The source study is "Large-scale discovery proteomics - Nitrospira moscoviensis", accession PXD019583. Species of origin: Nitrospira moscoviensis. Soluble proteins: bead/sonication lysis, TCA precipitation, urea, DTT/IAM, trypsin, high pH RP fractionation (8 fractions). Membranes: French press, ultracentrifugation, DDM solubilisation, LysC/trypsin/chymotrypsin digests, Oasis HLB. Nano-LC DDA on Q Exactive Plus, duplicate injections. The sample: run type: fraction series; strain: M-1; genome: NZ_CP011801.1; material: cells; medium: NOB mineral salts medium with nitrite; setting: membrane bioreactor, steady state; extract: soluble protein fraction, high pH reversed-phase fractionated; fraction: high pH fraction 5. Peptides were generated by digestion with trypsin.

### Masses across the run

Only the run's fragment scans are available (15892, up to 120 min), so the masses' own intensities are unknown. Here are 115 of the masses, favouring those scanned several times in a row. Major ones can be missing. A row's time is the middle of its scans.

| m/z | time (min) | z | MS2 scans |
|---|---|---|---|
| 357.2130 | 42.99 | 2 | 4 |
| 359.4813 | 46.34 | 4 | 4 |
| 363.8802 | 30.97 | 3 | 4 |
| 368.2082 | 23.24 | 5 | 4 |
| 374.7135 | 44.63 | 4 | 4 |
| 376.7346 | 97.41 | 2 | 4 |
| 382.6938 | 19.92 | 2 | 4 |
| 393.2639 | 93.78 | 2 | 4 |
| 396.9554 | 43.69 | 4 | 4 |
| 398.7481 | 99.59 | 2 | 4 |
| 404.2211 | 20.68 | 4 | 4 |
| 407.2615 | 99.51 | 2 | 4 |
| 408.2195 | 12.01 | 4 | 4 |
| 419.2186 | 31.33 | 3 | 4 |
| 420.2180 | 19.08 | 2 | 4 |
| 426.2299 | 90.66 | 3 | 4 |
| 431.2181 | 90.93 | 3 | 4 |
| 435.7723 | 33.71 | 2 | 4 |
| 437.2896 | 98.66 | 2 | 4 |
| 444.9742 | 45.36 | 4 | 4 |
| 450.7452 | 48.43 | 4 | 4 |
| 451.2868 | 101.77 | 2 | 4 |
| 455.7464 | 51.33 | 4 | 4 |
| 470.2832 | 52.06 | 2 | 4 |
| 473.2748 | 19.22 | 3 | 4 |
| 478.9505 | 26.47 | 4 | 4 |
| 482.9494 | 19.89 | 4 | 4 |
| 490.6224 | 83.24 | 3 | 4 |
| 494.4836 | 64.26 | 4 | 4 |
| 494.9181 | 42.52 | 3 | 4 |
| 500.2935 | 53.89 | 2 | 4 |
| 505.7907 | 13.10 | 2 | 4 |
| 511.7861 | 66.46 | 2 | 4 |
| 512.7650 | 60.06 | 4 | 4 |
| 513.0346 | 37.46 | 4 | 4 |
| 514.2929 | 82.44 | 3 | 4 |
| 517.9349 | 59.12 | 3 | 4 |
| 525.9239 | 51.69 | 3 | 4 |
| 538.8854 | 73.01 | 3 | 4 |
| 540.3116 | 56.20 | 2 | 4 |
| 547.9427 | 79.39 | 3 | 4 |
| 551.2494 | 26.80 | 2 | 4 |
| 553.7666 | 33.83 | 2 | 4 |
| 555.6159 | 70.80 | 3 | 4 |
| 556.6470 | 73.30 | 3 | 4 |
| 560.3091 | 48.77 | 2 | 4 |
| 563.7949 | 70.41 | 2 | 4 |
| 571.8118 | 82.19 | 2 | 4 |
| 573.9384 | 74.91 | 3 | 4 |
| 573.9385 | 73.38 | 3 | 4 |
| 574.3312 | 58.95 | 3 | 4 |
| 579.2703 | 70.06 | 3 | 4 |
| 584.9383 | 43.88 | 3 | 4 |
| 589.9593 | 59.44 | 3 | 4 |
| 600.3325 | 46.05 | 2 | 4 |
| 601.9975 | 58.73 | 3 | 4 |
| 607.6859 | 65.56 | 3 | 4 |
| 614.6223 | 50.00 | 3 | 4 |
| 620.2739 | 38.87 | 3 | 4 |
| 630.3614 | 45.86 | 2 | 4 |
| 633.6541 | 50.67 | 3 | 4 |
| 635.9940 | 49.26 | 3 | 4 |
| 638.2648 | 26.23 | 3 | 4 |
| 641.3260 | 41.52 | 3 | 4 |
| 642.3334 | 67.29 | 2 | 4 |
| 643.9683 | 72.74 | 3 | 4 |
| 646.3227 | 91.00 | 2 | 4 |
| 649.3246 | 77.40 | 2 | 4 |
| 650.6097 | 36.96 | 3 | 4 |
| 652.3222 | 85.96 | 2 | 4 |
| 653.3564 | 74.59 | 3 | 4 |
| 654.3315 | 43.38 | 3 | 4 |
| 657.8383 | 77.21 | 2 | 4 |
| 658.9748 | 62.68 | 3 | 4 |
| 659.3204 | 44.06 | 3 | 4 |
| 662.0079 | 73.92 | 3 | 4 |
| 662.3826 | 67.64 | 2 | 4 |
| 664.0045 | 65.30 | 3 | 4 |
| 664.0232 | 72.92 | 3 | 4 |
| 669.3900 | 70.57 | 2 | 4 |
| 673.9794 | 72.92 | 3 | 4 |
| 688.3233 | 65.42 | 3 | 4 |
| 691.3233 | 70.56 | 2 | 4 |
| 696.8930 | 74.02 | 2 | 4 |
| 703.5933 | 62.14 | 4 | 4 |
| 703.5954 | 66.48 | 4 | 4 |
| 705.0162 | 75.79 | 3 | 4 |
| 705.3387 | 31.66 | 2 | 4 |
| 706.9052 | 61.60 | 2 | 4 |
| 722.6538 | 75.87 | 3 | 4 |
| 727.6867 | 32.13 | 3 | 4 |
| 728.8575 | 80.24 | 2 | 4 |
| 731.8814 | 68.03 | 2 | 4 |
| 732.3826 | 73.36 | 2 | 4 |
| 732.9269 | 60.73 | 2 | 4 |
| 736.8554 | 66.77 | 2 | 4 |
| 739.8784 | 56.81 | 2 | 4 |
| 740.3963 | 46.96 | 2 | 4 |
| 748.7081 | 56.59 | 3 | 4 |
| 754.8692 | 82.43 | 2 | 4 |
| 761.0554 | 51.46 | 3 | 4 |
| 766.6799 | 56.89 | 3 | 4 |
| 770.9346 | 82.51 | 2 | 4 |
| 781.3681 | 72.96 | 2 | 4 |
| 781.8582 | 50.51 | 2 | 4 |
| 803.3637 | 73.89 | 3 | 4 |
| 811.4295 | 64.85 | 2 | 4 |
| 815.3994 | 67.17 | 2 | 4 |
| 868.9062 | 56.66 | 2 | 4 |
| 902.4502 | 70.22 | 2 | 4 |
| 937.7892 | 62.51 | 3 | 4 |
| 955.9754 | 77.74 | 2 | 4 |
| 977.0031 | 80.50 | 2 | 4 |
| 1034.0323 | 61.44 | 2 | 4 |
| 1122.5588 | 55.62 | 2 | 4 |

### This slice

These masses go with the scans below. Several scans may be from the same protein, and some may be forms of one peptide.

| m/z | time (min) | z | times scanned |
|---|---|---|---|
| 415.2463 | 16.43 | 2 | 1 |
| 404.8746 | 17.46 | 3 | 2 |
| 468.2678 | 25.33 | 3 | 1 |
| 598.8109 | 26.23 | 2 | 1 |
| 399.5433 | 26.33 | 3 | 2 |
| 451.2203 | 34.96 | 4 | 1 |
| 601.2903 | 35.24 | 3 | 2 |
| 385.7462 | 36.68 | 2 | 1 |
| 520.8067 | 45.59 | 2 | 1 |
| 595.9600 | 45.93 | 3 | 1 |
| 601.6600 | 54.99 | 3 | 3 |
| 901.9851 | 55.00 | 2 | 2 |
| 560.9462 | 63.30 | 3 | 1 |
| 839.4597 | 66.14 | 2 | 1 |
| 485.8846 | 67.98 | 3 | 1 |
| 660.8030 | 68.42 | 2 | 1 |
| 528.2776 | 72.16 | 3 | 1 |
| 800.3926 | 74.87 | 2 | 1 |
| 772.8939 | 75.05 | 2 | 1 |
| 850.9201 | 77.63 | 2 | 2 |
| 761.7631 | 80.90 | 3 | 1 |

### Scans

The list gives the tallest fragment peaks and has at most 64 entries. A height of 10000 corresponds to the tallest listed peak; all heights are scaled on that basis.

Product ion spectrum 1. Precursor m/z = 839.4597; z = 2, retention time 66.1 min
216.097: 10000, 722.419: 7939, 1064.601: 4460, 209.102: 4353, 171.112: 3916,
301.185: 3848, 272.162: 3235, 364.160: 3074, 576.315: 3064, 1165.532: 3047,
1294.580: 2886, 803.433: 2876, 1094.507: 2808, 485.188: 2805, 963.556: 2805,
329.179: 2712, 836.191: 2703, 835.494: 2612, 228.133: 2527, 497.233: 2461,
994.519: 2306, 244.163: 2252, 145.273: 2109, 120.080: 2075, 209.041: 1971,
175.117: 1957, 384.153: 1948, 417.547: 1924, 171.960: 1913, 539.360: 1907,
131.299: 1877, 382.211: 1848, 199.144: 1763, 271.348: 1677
Candidates, best first: {"TGGLADVTGALPHELVK": "fairly confident"}
Source protein: Glycogen synthase (glgA, A0A0K2GFS6)
What each peak is:
ion	m/z
y6	722.419
y7 +L	835.494
y9 +GA	963.556
y10 +T	1064.601
b3 +TGG	216.097
b4 +L	329.179
b5-H2O	382.211
b6-H2O	497.233
a4	301.185
int GGL	228.133
int PHE	364.160
Likely interfering peptide: GGASLEAC(+57.02)MASSIAQAR/2 at m/z 840.39, with y1 175.117, y8 803.433, y10 1094.507, y11 1165.532, y12 1294.580

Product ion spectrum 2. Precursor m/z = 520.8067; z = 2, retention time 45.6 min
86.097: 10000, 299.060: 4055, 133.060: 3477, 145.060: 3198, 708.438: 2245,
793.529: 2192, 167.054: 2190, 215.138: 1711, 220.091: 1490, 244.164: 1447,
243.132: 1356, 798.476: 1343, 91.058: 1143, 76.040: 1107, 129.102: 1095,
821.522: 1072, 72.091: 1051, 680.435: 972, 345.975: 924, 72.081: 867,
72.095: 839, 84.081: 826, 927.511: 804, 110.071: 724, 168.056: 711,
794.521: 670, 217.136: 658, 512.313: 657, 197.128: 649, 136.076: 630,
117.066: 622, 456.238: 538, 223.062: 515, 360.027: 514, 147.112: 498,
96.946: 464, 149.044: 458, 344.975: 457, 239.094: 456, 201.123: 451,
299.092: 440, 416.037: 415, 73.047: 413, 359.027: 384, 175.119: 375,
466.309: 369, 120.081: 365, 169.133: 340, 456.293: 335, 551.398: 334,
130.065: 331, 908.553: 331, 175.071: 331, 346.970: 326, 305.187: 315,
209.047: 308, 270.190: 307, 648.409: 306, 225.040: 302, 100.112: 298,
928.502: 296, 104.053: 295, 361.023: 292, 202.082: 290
Candidates, best first: {"IEIRPVISGG": "confident"}
Source protein: Putative Thiamine biosynthesis protein ThiS (NITMOv2_3748, A0A0K2GH15)
What each peak is:
ion	m/z
y1 +G	76.040
y2 +G	133.060
y3 +S	220.091
y8	798.476
y9 +E	927.511
b2 +IE	243.132
b4 +IR	512.313
b5²⁺ +P	305.187
b6 +V	708.438
b7 +I	821.522
b8 +S	908.553
y3-H2O	202.082
a2	215.138
a7	793.529
int SG-CO	117.066
int SG	145.060
int PV-CO	169.133
int PV	197.128
int IS	201.123
int IR	270.190
int IRPV	466.309
immonium V	72.081
immonium L/I	86.097

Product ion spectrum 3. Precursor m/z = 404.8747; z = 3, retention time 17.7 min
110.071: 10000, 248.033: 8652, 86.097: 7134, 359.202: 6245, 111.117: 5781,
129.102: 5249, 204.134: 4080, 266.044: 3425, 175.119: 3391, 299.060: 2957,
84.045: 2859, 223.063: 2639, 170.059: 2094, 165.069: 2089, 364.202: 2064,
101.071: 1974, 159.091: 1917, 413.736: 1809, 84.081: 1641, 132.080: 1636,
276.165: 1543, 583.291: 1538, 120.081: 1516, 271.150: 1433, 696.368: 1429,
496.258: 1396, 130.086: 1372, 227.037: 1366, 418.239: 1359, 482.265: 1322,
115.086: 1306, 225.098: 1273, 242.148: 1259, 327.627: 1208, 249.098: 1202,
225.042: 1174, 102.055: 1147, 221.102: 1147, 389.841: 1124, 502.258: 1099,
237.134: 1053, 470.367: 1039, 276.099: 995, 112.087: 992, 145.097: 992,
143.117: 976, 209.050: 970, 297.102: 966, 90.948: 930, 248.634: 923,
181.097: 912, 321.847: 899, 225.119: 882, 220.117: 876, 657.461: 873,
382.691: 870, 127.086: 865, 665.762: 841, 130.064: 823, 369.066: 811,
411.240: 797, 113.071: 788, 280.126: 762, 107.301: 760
Candidates, best first: {"M(+15.99)QIQLSHPSR": "confident"}
Source protein: Putative Thiamine biosynthesis protein ThiS (NITMOv2_3748, A0A0K2GH15)
What each peak is:
ion	m/z
y1 +R	175.119
y3 +PS	359.202
y4 +H	496.258
y4²⁺	248.634
y5 +S	583.291
y6 +L	696.368
b2 +M(+15.99)Q	276.099
immonium Q-NH3	84.045
immonium L/I	86.097
immonium Q	101.071
immonium H	110.071
immonium R-NH3	112.087

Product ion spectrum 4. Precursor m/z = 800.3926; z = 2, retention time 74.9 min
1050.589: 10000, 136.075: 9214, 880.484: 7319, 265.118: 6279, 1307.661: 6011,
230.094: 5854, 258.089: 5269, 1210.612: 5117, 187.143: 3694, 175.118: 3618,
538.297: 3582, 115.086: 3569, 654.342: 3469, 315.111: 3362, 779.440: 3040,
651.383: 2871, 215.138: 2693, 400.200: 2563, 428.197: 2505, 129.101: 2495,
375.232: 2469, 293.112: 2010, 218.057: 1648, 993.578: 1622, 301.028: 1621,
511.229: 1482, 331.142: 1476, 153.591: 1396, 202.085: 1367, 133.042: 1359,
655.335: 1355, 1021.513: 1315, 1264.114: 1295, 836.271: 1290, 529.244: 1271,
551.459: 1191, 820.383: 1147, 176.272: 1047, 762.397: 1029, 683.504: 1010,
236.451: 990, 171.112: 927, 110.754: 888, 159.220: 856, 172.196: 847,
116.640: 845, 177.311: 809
Candidates, best first: {"YEPC(+57.02)GLTQLYSLR": "confident"}
Source protein: Glycogen synthase (glgA, A0A0K2GFS6)
What each peak is:
ion	m/z
y1 +R	175.118
y3 +SL	375.232
y4 +Y	538.297
y5 +L	651.383
y6 +Q	779.440
y7 +T	880.484
y8 +L	993.578
y9 +G	1050.589
y10 +C(+57.02)	1210.612
y11 +P	1307.661
y11²⁺	654.342
b2 +YE	293.112
y6-NH3	762.397
a2	265.118
int GL	171.112
int LT-CO	187.143
int LT	215.138
int C(+57.02)G	218.057
int PC(+57.02)-CO	230.094
int PC(+57.02)	258.089
int PC(+57.02)G	315.111
int C(+57.02)GL	331.142
int PC(+57.02)GL	428.197
int PC(+57.02)GLT	529.244
immonium C(cam)	133.042
immonium Y	136.075

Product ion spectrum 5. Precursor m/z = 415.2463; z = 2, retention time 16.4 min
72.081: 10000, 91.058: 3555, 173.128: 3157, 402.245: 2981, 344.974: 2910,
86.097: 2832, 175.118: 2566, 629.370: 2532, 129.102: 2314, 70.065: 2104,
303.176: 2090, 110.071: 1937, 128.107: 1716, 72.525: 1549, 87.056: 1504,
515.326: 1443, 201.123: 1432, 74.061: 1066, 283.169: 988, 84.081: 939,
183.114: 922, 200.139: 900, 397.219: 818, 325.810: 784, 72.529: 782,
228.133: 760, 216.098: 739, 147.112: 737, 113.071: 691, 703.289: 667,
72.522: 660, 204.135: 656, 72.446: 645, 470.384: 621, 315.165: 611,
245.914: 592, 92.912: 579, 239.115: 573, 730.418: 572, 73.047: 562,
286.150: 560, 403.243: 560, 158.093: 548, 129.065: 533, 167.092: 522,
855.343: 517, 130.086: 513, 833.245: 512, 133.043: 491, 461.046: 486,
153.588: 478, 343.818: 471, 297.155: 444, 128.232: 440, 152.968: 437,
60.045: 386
Candidates, best first: {"VTNIVGAR": "confident"}
Source protein: Uncharacterized protein (NITMOv2_0040, A0A0K2G6L0)
What each peak is:
ion	m/z
y1 +R	175.118
y3 +GA	303.176
y4 +V	402.245
y5 +I	515.326
y6 +N	629.370
y7 +T	730.418
b2 +VT	201.123
b3 +N	315.165
y1-NH3	158.093
y3-NH3	286.150
b2-H2O	183.114
b3-H2O	297.155
a2	173.128
int GA	129.065
int NI-CO	200.139
int TN	216.098
int NI	228.133
immonium V	72.081
immonium T	74.061
immonium L/I	86.097
immonium N	87.056

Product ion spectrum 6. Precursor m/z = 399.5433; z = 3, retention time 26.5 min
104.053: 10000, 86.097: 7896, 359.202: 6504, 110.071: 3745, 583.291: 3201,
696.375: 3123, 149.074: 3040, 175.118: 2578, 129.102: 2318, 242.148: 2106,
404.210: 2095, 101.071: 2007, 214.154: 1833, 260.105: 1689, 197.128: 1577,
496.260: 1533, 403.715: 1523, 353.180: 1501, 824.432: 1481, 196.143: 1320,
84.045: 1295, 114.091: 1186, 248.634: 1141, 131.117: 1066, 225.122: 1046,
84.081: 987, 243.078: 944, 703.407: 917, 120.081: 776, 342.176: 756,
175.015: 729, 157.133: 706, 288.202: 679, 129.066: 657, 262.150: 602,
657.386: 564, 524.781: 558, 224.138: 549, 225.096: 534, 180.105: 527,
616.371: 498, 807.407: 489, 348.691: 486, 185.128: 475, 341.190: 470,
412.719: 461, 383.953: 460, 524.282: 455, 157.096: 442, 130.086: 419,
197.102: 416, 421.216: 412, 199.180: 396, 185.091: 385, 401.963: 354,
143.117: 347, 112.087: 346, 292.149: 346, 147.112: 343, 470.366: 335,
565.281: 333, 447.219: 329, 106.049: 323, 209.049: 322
Against scan 3, the neutral mass is about 15.99 Da lighter. Shared peaks include that scan's y1, y3, y4, y4²⁺, y5 and y6. Shifted by that mass: scan 3's b2 to 260.105.
Candidates, best first: {"MQIQLSHPSR": "confident"}
Source protein: Putative Thiamine biosynthesis protein ThiS (NITMOv2_3748, A0A0K2GH15)
What each peak is:
ion	m/z
y1 +R	175.118
y2 +S	262.150
y3 +P	359.202
y3²⁺	180.105
y4 +H	496.260
y4²⁺	248.634
y5 +S	583.291
y5²⁺	292.149
y6 +L	696.375
y6²⁺	348.691
y7 +Q	824.432
y7²⁺	412.719
b2 +MQ	260.105
y3-H2O	341.190
y3-NH3	342.176
y5-H2O	565.281
y7-NH3	807.407
y7-H2O²⁺	403.715
y7-NH3²⁺	404.210
y9-H2O²⁺	524.282
y9-NH3²⁺	524.781
b2-NH3	243.078
int PS-CO	157.096
int PS	185.091
int SH-CO	197.102
int QI-CO	214.154
int SH	225.096
int QI	242.148
immonium Q-NH3	84.045
immonium L/I	86.097
immonium Q	101.071
immonium M	104.053
immonium H	110.071
immonium R-NH3	112.087

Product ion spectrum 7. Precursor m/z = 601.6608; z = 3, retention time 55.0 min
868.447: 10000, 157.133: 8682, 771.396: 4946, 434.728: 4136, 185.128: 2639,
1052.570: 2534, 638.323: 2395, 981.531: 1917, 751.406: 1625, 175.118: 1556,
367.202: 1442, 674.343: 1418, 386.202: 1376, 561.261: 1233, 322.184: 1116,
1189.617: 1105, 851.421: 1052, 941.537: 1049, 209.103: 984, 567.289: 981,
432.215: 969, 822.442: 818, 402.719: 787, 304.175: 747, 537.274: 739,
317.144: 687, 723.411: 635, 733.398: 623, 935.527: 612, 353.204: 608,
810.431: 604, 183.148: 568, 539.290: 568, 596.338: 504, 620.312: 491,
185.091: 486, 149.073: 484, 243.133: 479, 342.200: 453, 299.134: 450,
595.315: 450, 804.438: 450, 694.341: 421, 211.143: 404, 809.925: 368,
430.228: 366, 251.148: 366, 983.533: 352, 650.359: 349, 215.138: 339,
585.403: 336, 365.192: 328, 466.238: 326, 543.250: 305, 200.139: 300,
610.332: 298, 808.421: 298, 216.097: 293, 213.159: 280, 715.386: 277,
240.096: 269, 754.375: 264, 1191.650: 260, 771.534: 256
Candidates, best first: {"ALTTNLHALPPLEQER": "confident"}
Source protein: Uncharacterized protein (NITMOv2_0428, A0A0K2G7L1)
What each peak is:
ion	m/z
y1 +R	175.118
y3 +QE	432.215
y4 +E	561.261
y5 +L	674.343
y6 +P	771.396
y6²⁺	386.202
y7 +P	868.447
y7²⁺	434.728
y8 +L	981.531
y9 +A	1052.570
y10 +H	1189.617
y10²⁺	595.315
y14²⁺	809.925
b2 +AL	185.128
b7	751.406
b8 +A	822.442
b9 +L	935.527
y4-H2O	543.250
y6-NH3	754.375
y7-NH3	851.421
b6-H2O	596.338
b7-H2O	733.398
b7-H2O²⁺	367.202
b8-H2O	804.438
b8-H2O²⁺	402.719
a2	157.133
a7	723.411
int LP-CO	183.148
int HA	209.103
int LP	211.143
int LT	215.138
int TN	216.097
int LE	243.133
int LH	251.148
int TTN-H2O	299.134
int TTN	317.144
int LHA	322.184
int NLH	365.192
int LTTN	430.228
int TNLH	466.238
int PPLEQE	694.341
y14²⁺ 13C	810.431

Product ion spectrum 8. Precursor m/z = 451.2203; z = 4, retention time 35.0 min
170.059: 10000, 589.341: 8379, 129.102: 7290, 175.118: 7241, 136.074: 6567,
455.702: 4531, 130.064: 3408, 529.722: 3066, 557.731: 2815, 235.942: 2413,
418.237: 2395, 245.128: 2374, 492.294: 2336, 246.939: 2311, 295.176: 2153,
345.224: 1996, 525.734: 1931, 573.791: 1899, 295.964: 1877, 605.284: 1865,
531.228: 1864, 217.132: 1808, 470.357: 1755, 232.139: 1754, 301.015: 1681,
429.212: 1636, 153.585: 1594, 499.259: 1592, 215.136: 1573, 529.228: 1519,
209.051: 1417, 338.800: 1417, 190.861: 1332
Candidates, best first: {"KGGGEASAHDM(+15.99)GVPFLGR": "confident"}
Source protein: Iron-sulfur cluster carrier protein (nubp, A0A0K2GGU8)
What each peak is:
ion	m/z
y1 +R	175.118
y2 +G	232.139
y3 +L	345.224
y4 +F	492.294
y5 +P	589.341
y5²⁺	295.176
b5	429.212
b10²⁺	455.702
b11²⁺ +M(+15.99)	529.228
b12²⁺ +G	557.731

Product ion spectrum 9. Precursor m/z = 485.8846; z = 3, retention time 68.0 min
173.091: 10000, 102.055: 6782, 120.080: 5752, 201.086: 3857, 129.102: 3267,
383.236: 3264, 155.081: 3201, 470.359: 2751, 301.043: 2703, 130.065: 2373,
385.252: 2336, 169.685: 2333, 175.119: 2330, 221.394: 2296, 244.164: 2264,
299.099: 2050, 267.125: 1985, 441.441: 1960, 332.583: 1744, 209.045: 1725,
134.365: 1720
Candidates, best first: unknown

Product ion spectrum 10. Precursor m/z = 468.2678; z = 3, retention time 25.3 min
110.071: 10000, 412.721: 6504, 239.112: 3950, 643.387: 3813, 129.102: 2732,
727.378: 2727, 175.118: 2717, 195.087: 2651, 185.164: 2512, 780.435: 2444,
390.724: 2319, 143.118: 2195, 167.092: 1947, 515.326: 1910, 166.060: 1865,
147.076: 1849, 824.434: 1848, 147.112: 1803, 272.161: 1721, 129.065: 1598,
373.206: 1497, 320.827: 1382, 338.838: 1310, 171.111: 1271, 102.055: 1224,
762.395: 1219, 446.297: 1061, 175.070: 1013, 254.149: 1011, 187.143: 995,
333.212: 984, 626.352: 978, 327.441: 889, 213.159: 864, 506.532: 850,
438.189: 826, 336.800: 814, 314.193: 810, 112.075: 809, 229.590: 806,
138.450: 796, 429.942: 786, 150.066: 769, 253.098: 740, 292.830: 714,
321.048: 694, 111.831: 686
Candidates, best first: {"THGLTIHQQIVR": "fairly confident"}
Source protein: Putative Heavy metal efflux pump, CzcA family, Acriflavine resistance protein B (NITMOv2_2410, A0A0K2GCY9)
What each peak is:
ion	m/z
y1 +R	175.118
y4 +QIV	515.326
y5 +Q	643.387
y6 +H	780.435
y6²⁺	390.724
b2 +TH	239.112
y5-NH3	626.352
int GLT-H2O	254.149
int GLT	272.161
immonium H	110.071

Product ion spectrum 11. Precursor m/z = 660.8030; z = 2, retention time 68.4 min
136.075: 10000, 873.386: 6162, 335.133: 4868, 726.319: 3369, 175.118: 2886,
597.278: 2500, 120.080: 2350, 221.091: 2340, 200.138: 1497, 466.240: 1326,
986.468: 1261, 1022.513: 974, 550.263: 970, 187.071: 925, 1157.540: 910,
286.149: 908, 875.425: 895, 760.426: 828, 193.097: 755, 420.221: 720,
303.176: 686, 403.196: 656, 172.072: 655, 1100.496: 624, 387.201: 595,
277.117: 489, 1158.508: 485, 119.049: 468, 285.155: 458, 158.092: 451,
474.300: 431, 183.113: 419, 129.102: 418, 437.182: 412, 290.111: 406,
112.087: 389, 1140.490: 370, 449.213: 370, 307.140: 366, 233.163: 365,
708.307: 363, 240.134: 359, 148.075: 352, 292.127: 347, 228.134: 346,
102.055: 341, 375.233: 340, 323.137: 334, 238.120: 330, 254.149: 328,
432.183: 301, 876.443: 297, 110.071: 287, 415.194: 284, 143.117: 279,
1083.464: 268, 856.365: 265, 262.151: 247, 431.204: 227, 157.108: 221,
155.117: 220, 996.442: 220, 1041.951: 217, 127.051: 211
Candidates, best first: {"YGNLFEMYQR": "confident"}
Source protein: succinate dehydrogenase (sdhA, A0A0K2GJI6)
What each peak is:
ion	m/z
y1 +R	175.118
y2 +Q	303.176
y3 +Y	466.240
y4 +M	597.278
y5 +E	726.319
y6 +F	873.386
y7 +L	986.468
y9 +GN	1157.540
b2 +YG	221.091
b3 +N	335.133
y1-H2O	157.108
y1-NH3	158.092
y2-NH3	286.149
y3-NH3	449.213
y5-H2O	708.307
y6-NH3	856.365
a2	193.097
a3	307.140
int GN	172.072
int NL-CO	200.138
int NL	228.134
int FE	277.117
int GNL	285.155
int YQ	292.127
immonium E	102.055
immonium R-NH3	112.087
immonium F	120.080
immonium Y	136.075

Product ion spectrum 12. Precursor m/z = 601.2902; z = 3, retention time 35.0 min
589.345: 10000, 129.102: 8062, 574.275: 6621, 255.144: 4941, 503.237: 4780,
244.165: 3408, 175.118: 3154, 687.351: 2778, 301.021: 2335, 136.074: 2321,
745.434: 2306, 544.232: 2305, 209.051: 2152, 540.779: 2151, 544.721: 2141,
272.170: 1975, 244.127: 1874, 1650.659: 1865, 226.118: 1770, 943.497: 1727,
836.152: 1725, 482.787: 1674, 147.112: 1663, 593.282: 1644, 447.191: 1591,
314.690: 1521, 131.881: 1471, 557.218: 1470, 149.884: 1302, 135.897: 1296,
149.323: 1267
Candidates, best first: {"KGGGEASAHDM(+15.99)GVPFLGR": "tentative"}
Source protein: Iron-sulfur cluster carrier protein (nubp, A0A0K2GGU8), if the peptide is right
What each peak is:
ion	m/z
y1 +R	175.118
y5	589.345
y7 +GV	745.434
y9-CH4SO	943.497
b3-NH3	226.118
b10-NH3²⁺	447.191

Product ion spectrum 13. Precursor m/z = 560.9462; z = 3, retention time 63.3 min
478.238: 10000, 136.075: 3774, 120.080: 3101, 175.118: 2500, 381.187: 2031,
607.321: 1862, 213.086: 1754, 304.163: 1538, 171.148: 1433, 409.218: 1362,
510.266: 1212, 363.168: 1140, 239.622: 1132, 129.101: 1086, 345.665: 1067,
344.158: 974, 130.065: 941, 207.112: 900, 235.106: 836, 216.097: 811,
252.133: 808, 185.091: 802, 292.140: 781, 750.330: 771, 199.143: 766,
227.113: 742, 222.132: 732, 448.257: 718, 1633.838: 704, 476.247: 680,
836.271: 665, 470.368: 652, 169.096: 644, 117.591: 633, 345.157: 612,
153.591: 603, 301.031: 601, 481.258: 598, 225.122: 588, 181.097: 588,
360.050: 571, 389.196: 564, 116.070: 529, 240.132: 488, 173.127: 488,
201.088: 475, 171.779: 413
Candidates, best first: {"FSQILSSVEPDPPGHA": "fairly confident"}
Source protein: Uncharacterized protein (NITMOv2_0040, A0A0K2G6L0)
What each peak is:
ion	m/z
y2 +HA	227.113
y4 +PG	381.187
y5 +P	478.238
y5²⁺	239.622
y7²⁺ +PD	345.665
b2 +FS	235.106
b3 +Q	363.168
b4 +I	476.247
b3-H2O	345.157
a2	207.112
a4	448.257
int PPG	252.133
int PGH	292.140
immonium F	120.080

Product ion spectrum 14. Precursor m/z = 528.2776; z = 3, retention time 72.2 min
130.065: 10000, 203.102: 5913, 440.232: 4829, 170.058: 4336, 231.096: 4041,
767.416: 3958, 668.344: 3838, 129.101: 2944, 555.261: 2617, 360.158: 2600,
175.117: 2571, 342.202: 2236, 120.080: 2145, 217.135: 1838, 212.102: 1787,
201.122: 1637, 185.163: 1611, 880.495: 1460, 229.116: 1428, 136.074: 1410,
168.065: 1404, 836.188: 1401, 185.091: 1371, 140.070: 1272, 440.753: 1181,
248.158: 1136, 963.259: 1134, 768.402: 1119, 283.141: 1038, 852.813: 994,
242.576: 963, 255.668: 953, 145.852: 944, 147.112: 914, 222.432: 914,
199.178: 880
Candidates, best first: {"TEMLDLIVIDGHAR": "confident"}
Source protein: succinate dehydrogenase (sdhA, A0A0K2GJI6)
What each peak is:
ion	m/z
y1 +R	175.117
y4 +GHA	440.232
y5 +D	555.261
y6 +I	668.344
y7 +V	767.416
y8 +I	880.495
y8²⁺	440.753
b2 +TE	231.096
a2	203.102
int LDL	342.202
int MLD	360.158

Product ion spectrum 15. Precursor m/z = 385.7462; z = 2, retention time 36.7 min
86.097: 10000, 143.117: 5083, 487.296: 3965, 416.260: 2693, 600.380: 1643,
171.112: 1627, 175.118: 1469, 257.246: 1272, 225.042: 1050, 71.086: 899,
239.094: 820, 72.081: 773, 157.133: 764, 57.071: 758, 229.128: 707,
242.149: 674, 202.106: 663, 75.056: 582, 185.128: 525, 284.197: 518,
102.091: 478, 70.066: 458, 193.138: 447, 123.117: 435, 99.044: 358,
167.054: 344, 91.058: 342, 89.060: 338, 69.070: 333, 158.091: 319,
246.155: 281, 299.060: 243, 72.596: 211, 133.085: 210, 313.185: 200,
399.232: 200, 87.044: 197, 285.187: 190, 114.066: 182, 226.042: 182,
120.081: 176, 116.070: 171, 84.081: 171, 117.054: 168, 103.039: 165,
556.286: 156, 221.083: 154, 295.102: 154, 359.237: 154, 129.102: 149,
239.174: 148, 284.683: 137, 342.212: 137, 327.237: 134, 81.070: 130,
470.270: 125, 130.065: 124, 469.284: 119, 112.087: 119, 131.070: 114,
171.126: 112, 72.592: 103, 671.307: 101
Candidates, best first: {"GIIAGLAR": "confident"}
Source protein: Uncharacterized protein (NITMOv2_0428, A0A0K2G7L1)
What each peak is:
ion	m/z
y1 +R	175.118
y2 +A	246.155
y3 +L	359.237
y4 +G	416.260
y5 +A	487.296
y6 +I	600.380
b2 +GI	171.112
b3 +I	284.197
y1-NH3	158.091
y2-NH3	229.128
y3-NH3	342.212
y4-NH3	399.232
y5-NH3	470.270
a2	143.117
int IA-CO	157.133
int IA	185.128
int IAG	242.149
int AGLA	313.185
immonium L/I	86.097
immonium R-NH3	112.087

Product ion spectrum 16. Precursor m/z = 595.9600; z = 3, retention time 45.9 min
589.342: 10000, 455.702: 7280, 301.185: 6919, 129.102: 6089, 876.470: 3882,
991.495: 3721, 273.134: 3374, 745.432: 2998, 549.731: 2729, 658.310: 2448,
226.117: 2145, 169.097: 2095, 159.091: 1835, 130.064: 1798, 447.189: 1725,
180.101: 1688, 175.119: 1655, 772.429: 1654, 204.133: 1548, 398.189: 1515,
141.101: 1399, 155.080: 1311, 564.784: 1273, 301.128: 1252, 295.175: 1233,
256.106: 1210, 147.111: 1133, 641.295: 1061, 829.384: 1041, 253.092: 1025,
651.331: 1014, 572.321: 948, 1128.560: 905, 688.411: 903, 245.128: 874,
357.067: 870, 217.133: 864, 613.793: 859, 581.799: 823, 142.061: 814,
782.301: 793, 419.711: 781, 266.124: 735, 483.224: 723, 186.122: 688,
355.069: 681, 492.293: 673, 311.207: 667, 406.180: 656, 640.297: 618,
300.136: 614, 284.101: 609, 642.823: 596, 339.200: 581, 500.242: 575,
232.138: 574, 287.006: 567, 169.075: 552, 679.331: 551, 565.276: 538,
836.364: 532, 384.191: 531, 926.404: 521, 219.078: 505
Compared with scan 8, this peptide measures about 15.99 Da lighter. Shared peaks include scan 8's b10²⁺, y1, y2, y4, y5 and y5²⁺. Moved by the same mass, divided by the ion's charge: scan 8's b12²⁺ to 549.731.
Candidates, best first: {"KGGGEASAHDMGVPFLGR": "confident"}
Source protein: Iron-sulfur cluster carrier protein (nubp, A0A0K2GGU8)
What each peak is:
ion	m/z
y1 +R	175.119
y2 +G	232.138
y4 +FL	492.293
y5 +P	589.342
y5²⁺	295.175
y6 +V	688.411
y7 +G	745.432
y8 +M	876.470
y9 +D	991.495
y10 +H	1128.560
y10²⁺	564.784
y13²⁺ +ASA	679.331
y17²⁺	829.384
b2 +KG	186.122
b6	500.242
b8 +SA	658.310
b9²⁺ +H	398.189
b10²⁺ +D	455.702
b12²⁺ +MG	549.731
y5-NH3	572.321
b2-NH3	169.097
b3-NH3	226.117
b6-NH3	483.224
b8-H2O	640.297
b8-NH3	641.295
b10-NH3²⁺	447.189
int PF-CO	217.133
int PF	245.128
int HD	253.092

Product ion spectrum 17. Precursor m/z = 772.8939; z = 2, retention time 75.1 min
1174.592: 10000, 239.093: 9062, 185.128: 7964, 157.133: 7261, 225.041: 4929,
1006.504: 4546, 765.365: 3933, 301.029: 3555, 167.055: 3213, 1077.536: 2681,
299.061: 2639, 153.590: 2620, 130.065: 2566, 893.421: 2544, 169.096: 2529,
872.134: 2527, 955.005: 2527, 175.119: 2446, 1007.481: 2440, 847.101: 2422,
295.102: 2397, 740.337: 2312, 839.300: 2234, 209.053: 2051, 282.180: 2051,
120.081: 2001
Candidates, best first: {"IAADPALQWEQFR": "confident"}
Source protein: Uncharacterized protein (NITMOv2_0428, A0A0K2G7L1)
What each peak is:
ion	m/z
y1 +R	175.119
y5	765.365
y6 +Q	893.421
y7 +L	1006.504
y8 +A	1077.536
y9 +P	1174.592
b2 +IA	185.128
a2	157.133
int PA	169.096
int PAL	282.180
immonium F	120.081

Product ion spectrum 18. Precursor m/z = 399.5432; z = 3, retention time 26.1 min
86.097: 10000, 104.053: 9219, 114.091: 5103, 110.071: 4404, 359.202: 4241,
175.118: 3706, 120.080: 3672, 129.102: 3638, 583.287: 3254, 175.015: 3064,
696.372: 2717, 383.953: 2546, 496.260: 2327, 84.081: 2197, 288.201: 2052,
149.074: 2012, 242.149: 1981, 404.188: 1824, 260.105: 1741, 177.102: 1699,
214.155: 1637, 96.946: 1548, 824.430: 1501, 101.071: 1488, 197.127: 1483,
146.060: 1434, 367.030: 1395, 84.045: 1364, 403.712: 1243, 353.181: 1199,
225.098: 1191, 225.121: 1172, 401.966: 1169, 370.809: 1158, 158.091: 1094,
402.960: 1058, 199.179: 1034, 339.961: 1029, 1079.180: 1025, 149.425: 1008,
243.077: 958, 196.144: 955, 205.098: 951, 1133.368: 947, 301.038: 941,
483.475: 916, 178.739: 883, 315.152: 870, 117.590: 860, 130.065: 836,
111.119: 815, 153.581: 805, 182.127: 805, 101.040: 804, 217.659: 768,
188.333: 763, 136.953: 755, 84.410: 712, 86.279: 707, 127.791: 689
The same precursor as scan 6 and at about the same time. Shared peaks include scan 6's b2, y1, y3, y4, y5, y6 and y7.
Candidates, best first: {"MQIQLSHPSR": "confident"}
Source protein: Putative Thiamine biosynthesis protein ThiS (NITMOv2_3748, A0A0K2GH15)
What each peak is:
ion	m/z
y1 +R	175.118
y3 +PS	359.202
y4 +H	496.260
y5 +S	583.287
y6 +L	696.372
y7 +Q	824.430
b2 +MQ	260.105
y1-NH3	158.091
y7-H2O²⁺	403.712
b2-NH3	243.077
int QI-CO	214.155
int SH	225.098
int QI	242.149
immonium Q-NH3	84.045
immonium L/I	86.097
immonium Q	101.071
immonium M	104.053
immonium H	110.071

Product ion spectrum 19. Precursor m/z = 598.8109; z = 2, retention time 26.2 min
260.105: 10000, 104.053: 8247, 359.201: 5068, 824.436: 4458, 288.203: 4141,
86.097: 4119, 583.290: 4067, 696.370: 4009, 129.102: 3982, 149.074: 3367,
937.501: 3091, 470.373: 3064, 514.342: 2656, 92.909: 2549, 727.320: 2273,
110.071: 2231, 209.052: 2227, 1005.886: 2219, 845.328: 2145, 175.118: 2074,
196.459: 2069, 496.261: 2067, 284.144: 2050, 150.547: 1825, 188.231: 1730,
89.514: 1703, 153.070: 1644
The same neutral mass as scan 18, at another charge and at about the same time. Shared peaks include scan 18's b2, y1, y3, y4, y5, y6 and y7.
Candidates, best first: {"MQIQLSHPSR": "confident"}
Source protein: Putative Thiamine biosynthesis protein ThiS (NITMOv2_3748, A0A0K2GH15)
What each peak is:
ion	m/z
y1 +R	175.118
y3 +PS	359.201
y4 +H	496.261
y5 +S	583.290
y6 +L	696.370
y7 +Q	824.436
b2 +MQ	260.105
immonium L/I	86.097
immonium M	104.053
immonium H	110.071

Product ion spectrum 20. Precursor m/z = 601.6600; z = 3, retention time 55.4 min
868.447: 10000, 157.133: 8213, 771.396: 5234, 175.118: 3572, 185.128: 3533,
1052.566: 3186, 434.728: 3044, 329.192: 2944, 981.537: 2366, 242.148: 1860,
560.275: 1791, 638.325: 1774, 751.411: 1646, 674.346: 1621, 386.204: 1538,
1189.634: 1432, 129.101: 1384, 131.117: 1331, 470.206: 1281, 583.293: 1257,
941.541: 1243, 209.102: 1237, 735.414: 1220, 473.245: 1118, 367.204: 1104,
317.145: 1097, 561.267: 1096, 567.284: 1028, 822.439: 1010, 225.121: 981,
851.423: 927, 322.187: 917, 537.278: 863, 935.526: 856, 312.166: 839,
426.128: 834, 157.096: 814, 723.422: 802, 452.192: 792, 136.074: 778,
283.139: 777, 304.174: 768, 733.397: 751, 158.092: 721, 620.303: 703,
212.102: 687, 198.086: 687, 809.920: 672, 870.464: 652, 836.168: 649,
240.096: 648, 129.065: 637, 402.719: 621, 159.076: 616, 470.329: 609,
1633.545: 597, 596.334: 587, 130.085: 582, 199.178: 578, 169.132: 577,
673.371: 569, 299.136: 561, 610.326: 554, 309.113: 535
The same precursor as scan 7 and at about the same time. Recurring here: that scan's y6, y6²⁺, y7, y7²⁺, y8, y9, y10 and y14²⁺.
Candidates, best first: {"ALTTNLHALPPLEQER": "confident"}
Source protein: Uncharacterized protein (NITMOv2_0428, A0A0K2G7L1)
What each peak is:
ion	m/z
y1 +R	175.118
y4 +EQE	561.267
y5 +L	674.346
y6 +P	771.396
y6²⁺	386.204
y7 +P	868.447
y7²⁺	434.728
y8 +L	981.537
y9 +A	1052.566
y10 +H	1189.634
y14²⁺	809.920
b2 +AL	185.128
b7	751.411
b8 +A	822.439
b9 +L	935.526
y1-NH3	158.092
y7-NH3	851.423
b6-H2O	596.334
b7-H2O	733.397
b7-H2O²⁺	367.204
b8-H2O²⁺	402.719
a2	157.133
int HA	209.102
int TTN-H2O	299.136
int TTN	317.145
int LHA	322.187

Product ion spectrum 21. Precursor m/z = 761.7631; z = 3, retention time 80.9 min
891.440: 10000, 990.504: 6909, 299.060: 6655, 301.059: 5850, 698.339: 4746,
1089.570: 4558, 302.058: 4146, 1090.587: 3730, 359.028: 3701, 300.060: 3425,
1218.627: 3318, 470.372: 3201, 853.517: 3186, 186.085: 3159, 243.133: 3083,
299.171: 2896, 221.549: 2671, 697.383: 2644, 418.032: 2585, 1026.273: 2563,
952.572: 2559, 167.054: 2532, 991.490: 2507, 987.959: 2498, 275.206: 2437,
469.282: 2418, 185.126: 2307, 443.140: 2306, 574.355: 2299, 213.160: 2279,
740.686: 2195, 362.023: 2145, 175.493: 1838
Candidates, best first: {"IKELALGQVLEVVSDDEGIKK": "fairly confident"}
Source protein: Putative Sulfurtransferase TusA (NITMOv2_4517, A0A0K2GIX5)
What each peak is:
ion	m/z
y2 +KK	275.206
y5 +EGI	574.355
y8 +SDD	891.440
y9 +V	990.504
y10 +V	1089.570
y11 +E	1218.627
b8	853.517
b9 +V	952.572
int LGQ	299.171

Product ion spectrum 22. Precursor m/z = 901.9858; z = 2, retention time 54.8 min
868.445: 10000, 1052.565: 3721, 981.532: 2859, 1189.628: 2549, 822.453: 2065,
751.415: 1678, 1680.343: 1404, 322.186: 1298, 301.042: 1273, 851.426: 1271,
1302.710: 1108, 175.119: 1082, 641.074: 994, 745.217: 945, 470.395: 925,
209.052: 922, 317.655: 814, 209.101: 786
The same neutral mass as scan 20, in a different charge state. Shared peaks include that scan's b7, b8, y1, y7, y8, y9 and y10.
Candidates, best first: {"ALTTNLHALPPLEQER": "fairly confident"}
Source protein: Uncharacterized protein (NITMOv2_0428, A0A0K2G7L1)
What each peak is:
ion	m/z
y1 +R	175.119
y7	868.445
y8 +L	981.532
y9 +A	1052.565
y10 +H	1189.628
y11 +L	1302.710
b7	751.415
b8 +A	822.453
y7-NH3	851.426
int HA	209.101
int LHA	322.186

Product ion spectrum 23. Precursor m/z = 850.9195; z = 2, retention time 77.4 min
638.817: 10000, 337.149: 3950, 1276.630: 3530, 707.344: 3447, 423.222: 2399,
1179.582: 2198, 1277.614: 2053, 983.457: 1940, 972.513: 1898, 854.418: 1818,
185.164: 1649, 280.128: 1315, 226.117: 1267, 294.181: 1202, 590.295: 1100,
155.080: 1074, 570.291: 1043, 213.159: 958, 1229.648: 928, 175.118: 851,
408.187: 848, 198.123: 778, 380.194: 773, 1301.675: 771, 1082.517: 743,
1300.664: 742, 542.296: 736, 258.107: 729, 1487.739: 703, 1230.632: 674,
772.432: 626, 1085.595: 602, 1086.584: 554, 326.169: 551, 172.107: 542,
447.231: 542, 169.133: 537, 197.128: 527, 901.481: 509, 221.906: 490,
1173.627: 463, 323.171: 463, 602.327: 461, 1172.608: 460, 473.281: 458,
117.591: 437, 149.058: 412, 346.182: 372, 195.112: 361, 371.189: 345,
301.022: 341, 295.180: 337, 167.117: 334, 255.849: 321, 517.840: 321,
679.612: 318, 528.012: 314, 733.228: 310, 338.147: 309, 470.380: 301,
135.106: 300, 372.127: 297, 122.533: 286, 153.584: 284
Candidates, best first: {"QAPGAPPVEFPYTGNR": "confident"}
Source protein: Uncharacterized protein (NITMOv2_0732, A0A0K2G884)
What each peak is:
ion	m/z
y1 +R	175.118
y3 +GN	346.182
y4 +T	447.231
y6 +PY	707.344
y7 +F	854.418
y8 +E	983.457
y9 +V	1082.517
y10 +P	1179.582
y10²⁺	590.295
y11 +P	1276.630
y11²⁺	638.817
b3-NH3	280.128
b4-NH3	337.149
b5-NH3	408.187
a2	172.107
int PG	155.080
int PP-CO	167.117
int PV-CO	169.133
int PP	195.112
int PV	197.128
int APG	226.117
int PPV	294.181
int PGAP	323.171
int PVE	326.169
int PPVE	423.222
int PPVEF	570.291

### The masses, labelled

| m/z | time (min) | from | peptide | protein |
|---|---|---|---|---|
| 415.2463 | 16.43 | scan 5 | VTNIVGAR | Uncharacterized protein (A0A0K2G6L0) |
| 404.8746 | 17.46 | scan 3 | M(+15.99)QIQLSHPSR | Putative Thiamine biosynthesis protein ThiS (A0A0K2GH15) |
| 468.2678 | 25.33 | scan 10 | THGLTIHQQIVR | Putative Heavy metal efflux pump, CzcA family, Acriflavine resistance protein B (A0A0K2GCY9) |
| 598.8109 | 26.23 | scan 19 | MQIQLSHPSR | Putative Thiamine biosynthesis protein ThiS (A0A0K2GH15) |
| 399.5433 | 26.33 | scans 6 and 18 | MQIQLSHPSR | Putative Thiamine biosynthesis protein ThiS (A0A0K2GH15) |
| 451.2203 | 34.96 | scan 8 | KGGGEASAHDM(+15.99)GVPFLGR | nubp |
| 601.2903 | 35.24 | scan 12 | KGGGEASAHDM(+15.99)GVPFLGR (uncertain) | nubp, if the peptide is right |
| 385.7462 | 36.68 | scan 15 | GIIAGLAR | Uncharacterized protein (A0A0K2G7L1) |
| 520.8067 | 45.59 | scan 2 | IEIRPVISGG | Putative Thiamine biosynthesis protein ThiS (A0A0K2GH15) |
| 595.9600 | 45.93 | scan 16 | KGGGEASAHDMGVPFLGR | nubp |
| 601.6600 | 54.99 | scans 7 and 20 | ALTTNLHALPPLEQER | Uncharacterized protein (A0A0K2G7L1) |
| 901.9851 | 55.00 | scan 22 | ALTTNLHALPPLEQER | Uncharacterized protein (A0A0K2G7L1) |
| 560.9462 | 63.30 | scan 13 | FSQILSSVEPDPPGHA | Uncharacterized protein (A0A0K2G6L0) |
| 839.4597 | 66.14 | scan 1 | TGGLADVTGALPHELVK | glgA |
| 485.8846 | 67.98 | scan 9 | no label | - |
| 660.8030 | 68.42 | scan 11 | YGNLFEMYQR | sdhA |
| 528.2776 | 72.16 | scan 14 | TEMLDLIVIDGHAR | sdhA |
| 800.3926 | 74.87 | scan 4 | YEPC(+57.02)GLTQLYSLR | glgA |
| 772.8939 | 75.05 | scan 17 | IAADPALQWEQFR | Uncharacterized protein (A0A0K2G7L1) |
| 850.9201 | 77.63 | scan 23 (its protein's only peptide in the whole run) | QAPGAPPVEFPYTGNR | Uncharacterized protein (A0A0K2G884) (rests on one peptide) |
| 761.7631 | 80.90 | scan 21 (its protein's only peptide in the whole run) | IKELALGQVLEVVSDDEGIKK | Putative Sulfurtransferase TusA (A0A0K2GIX5) (rests on one peptide) |

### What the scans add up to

- Scans 1 and 4: 2 peptides of Glycogen synthase (glgA, A0A0K2GFS6). These scans cover residues 25-41 and 393-405 of its 493 residues.
- Scans 2, 3, 6, 18 and 19: 2 peptides of Putative Thiamine biosynthesis protein ThiS (NITMOv2_3748, A0A0K2GH15). These scans cover residues 1-10 and 55-64 of its 64 residues.
- Scans 5 and 13: 2 peptides of Uncharacterized protein (NITMOv2_0040, A0A0K2G6L0). These scans cover residues 71-94 of its 94 residues.
- Scans 7, 15, 17, 20 and 22: 3 peptides of Uncharacterized protein (NITMOv2_0428, A0A0K2G7L1). These scans cover residues 45-73 and 87-94 of its 114 residues.
- Scans 11 and 14: 2 peptides of succinate dehydrogenase (sdhA, A0A0K2GJI6). These scans cover residues 189-202 and 374-383 of its 636 residues.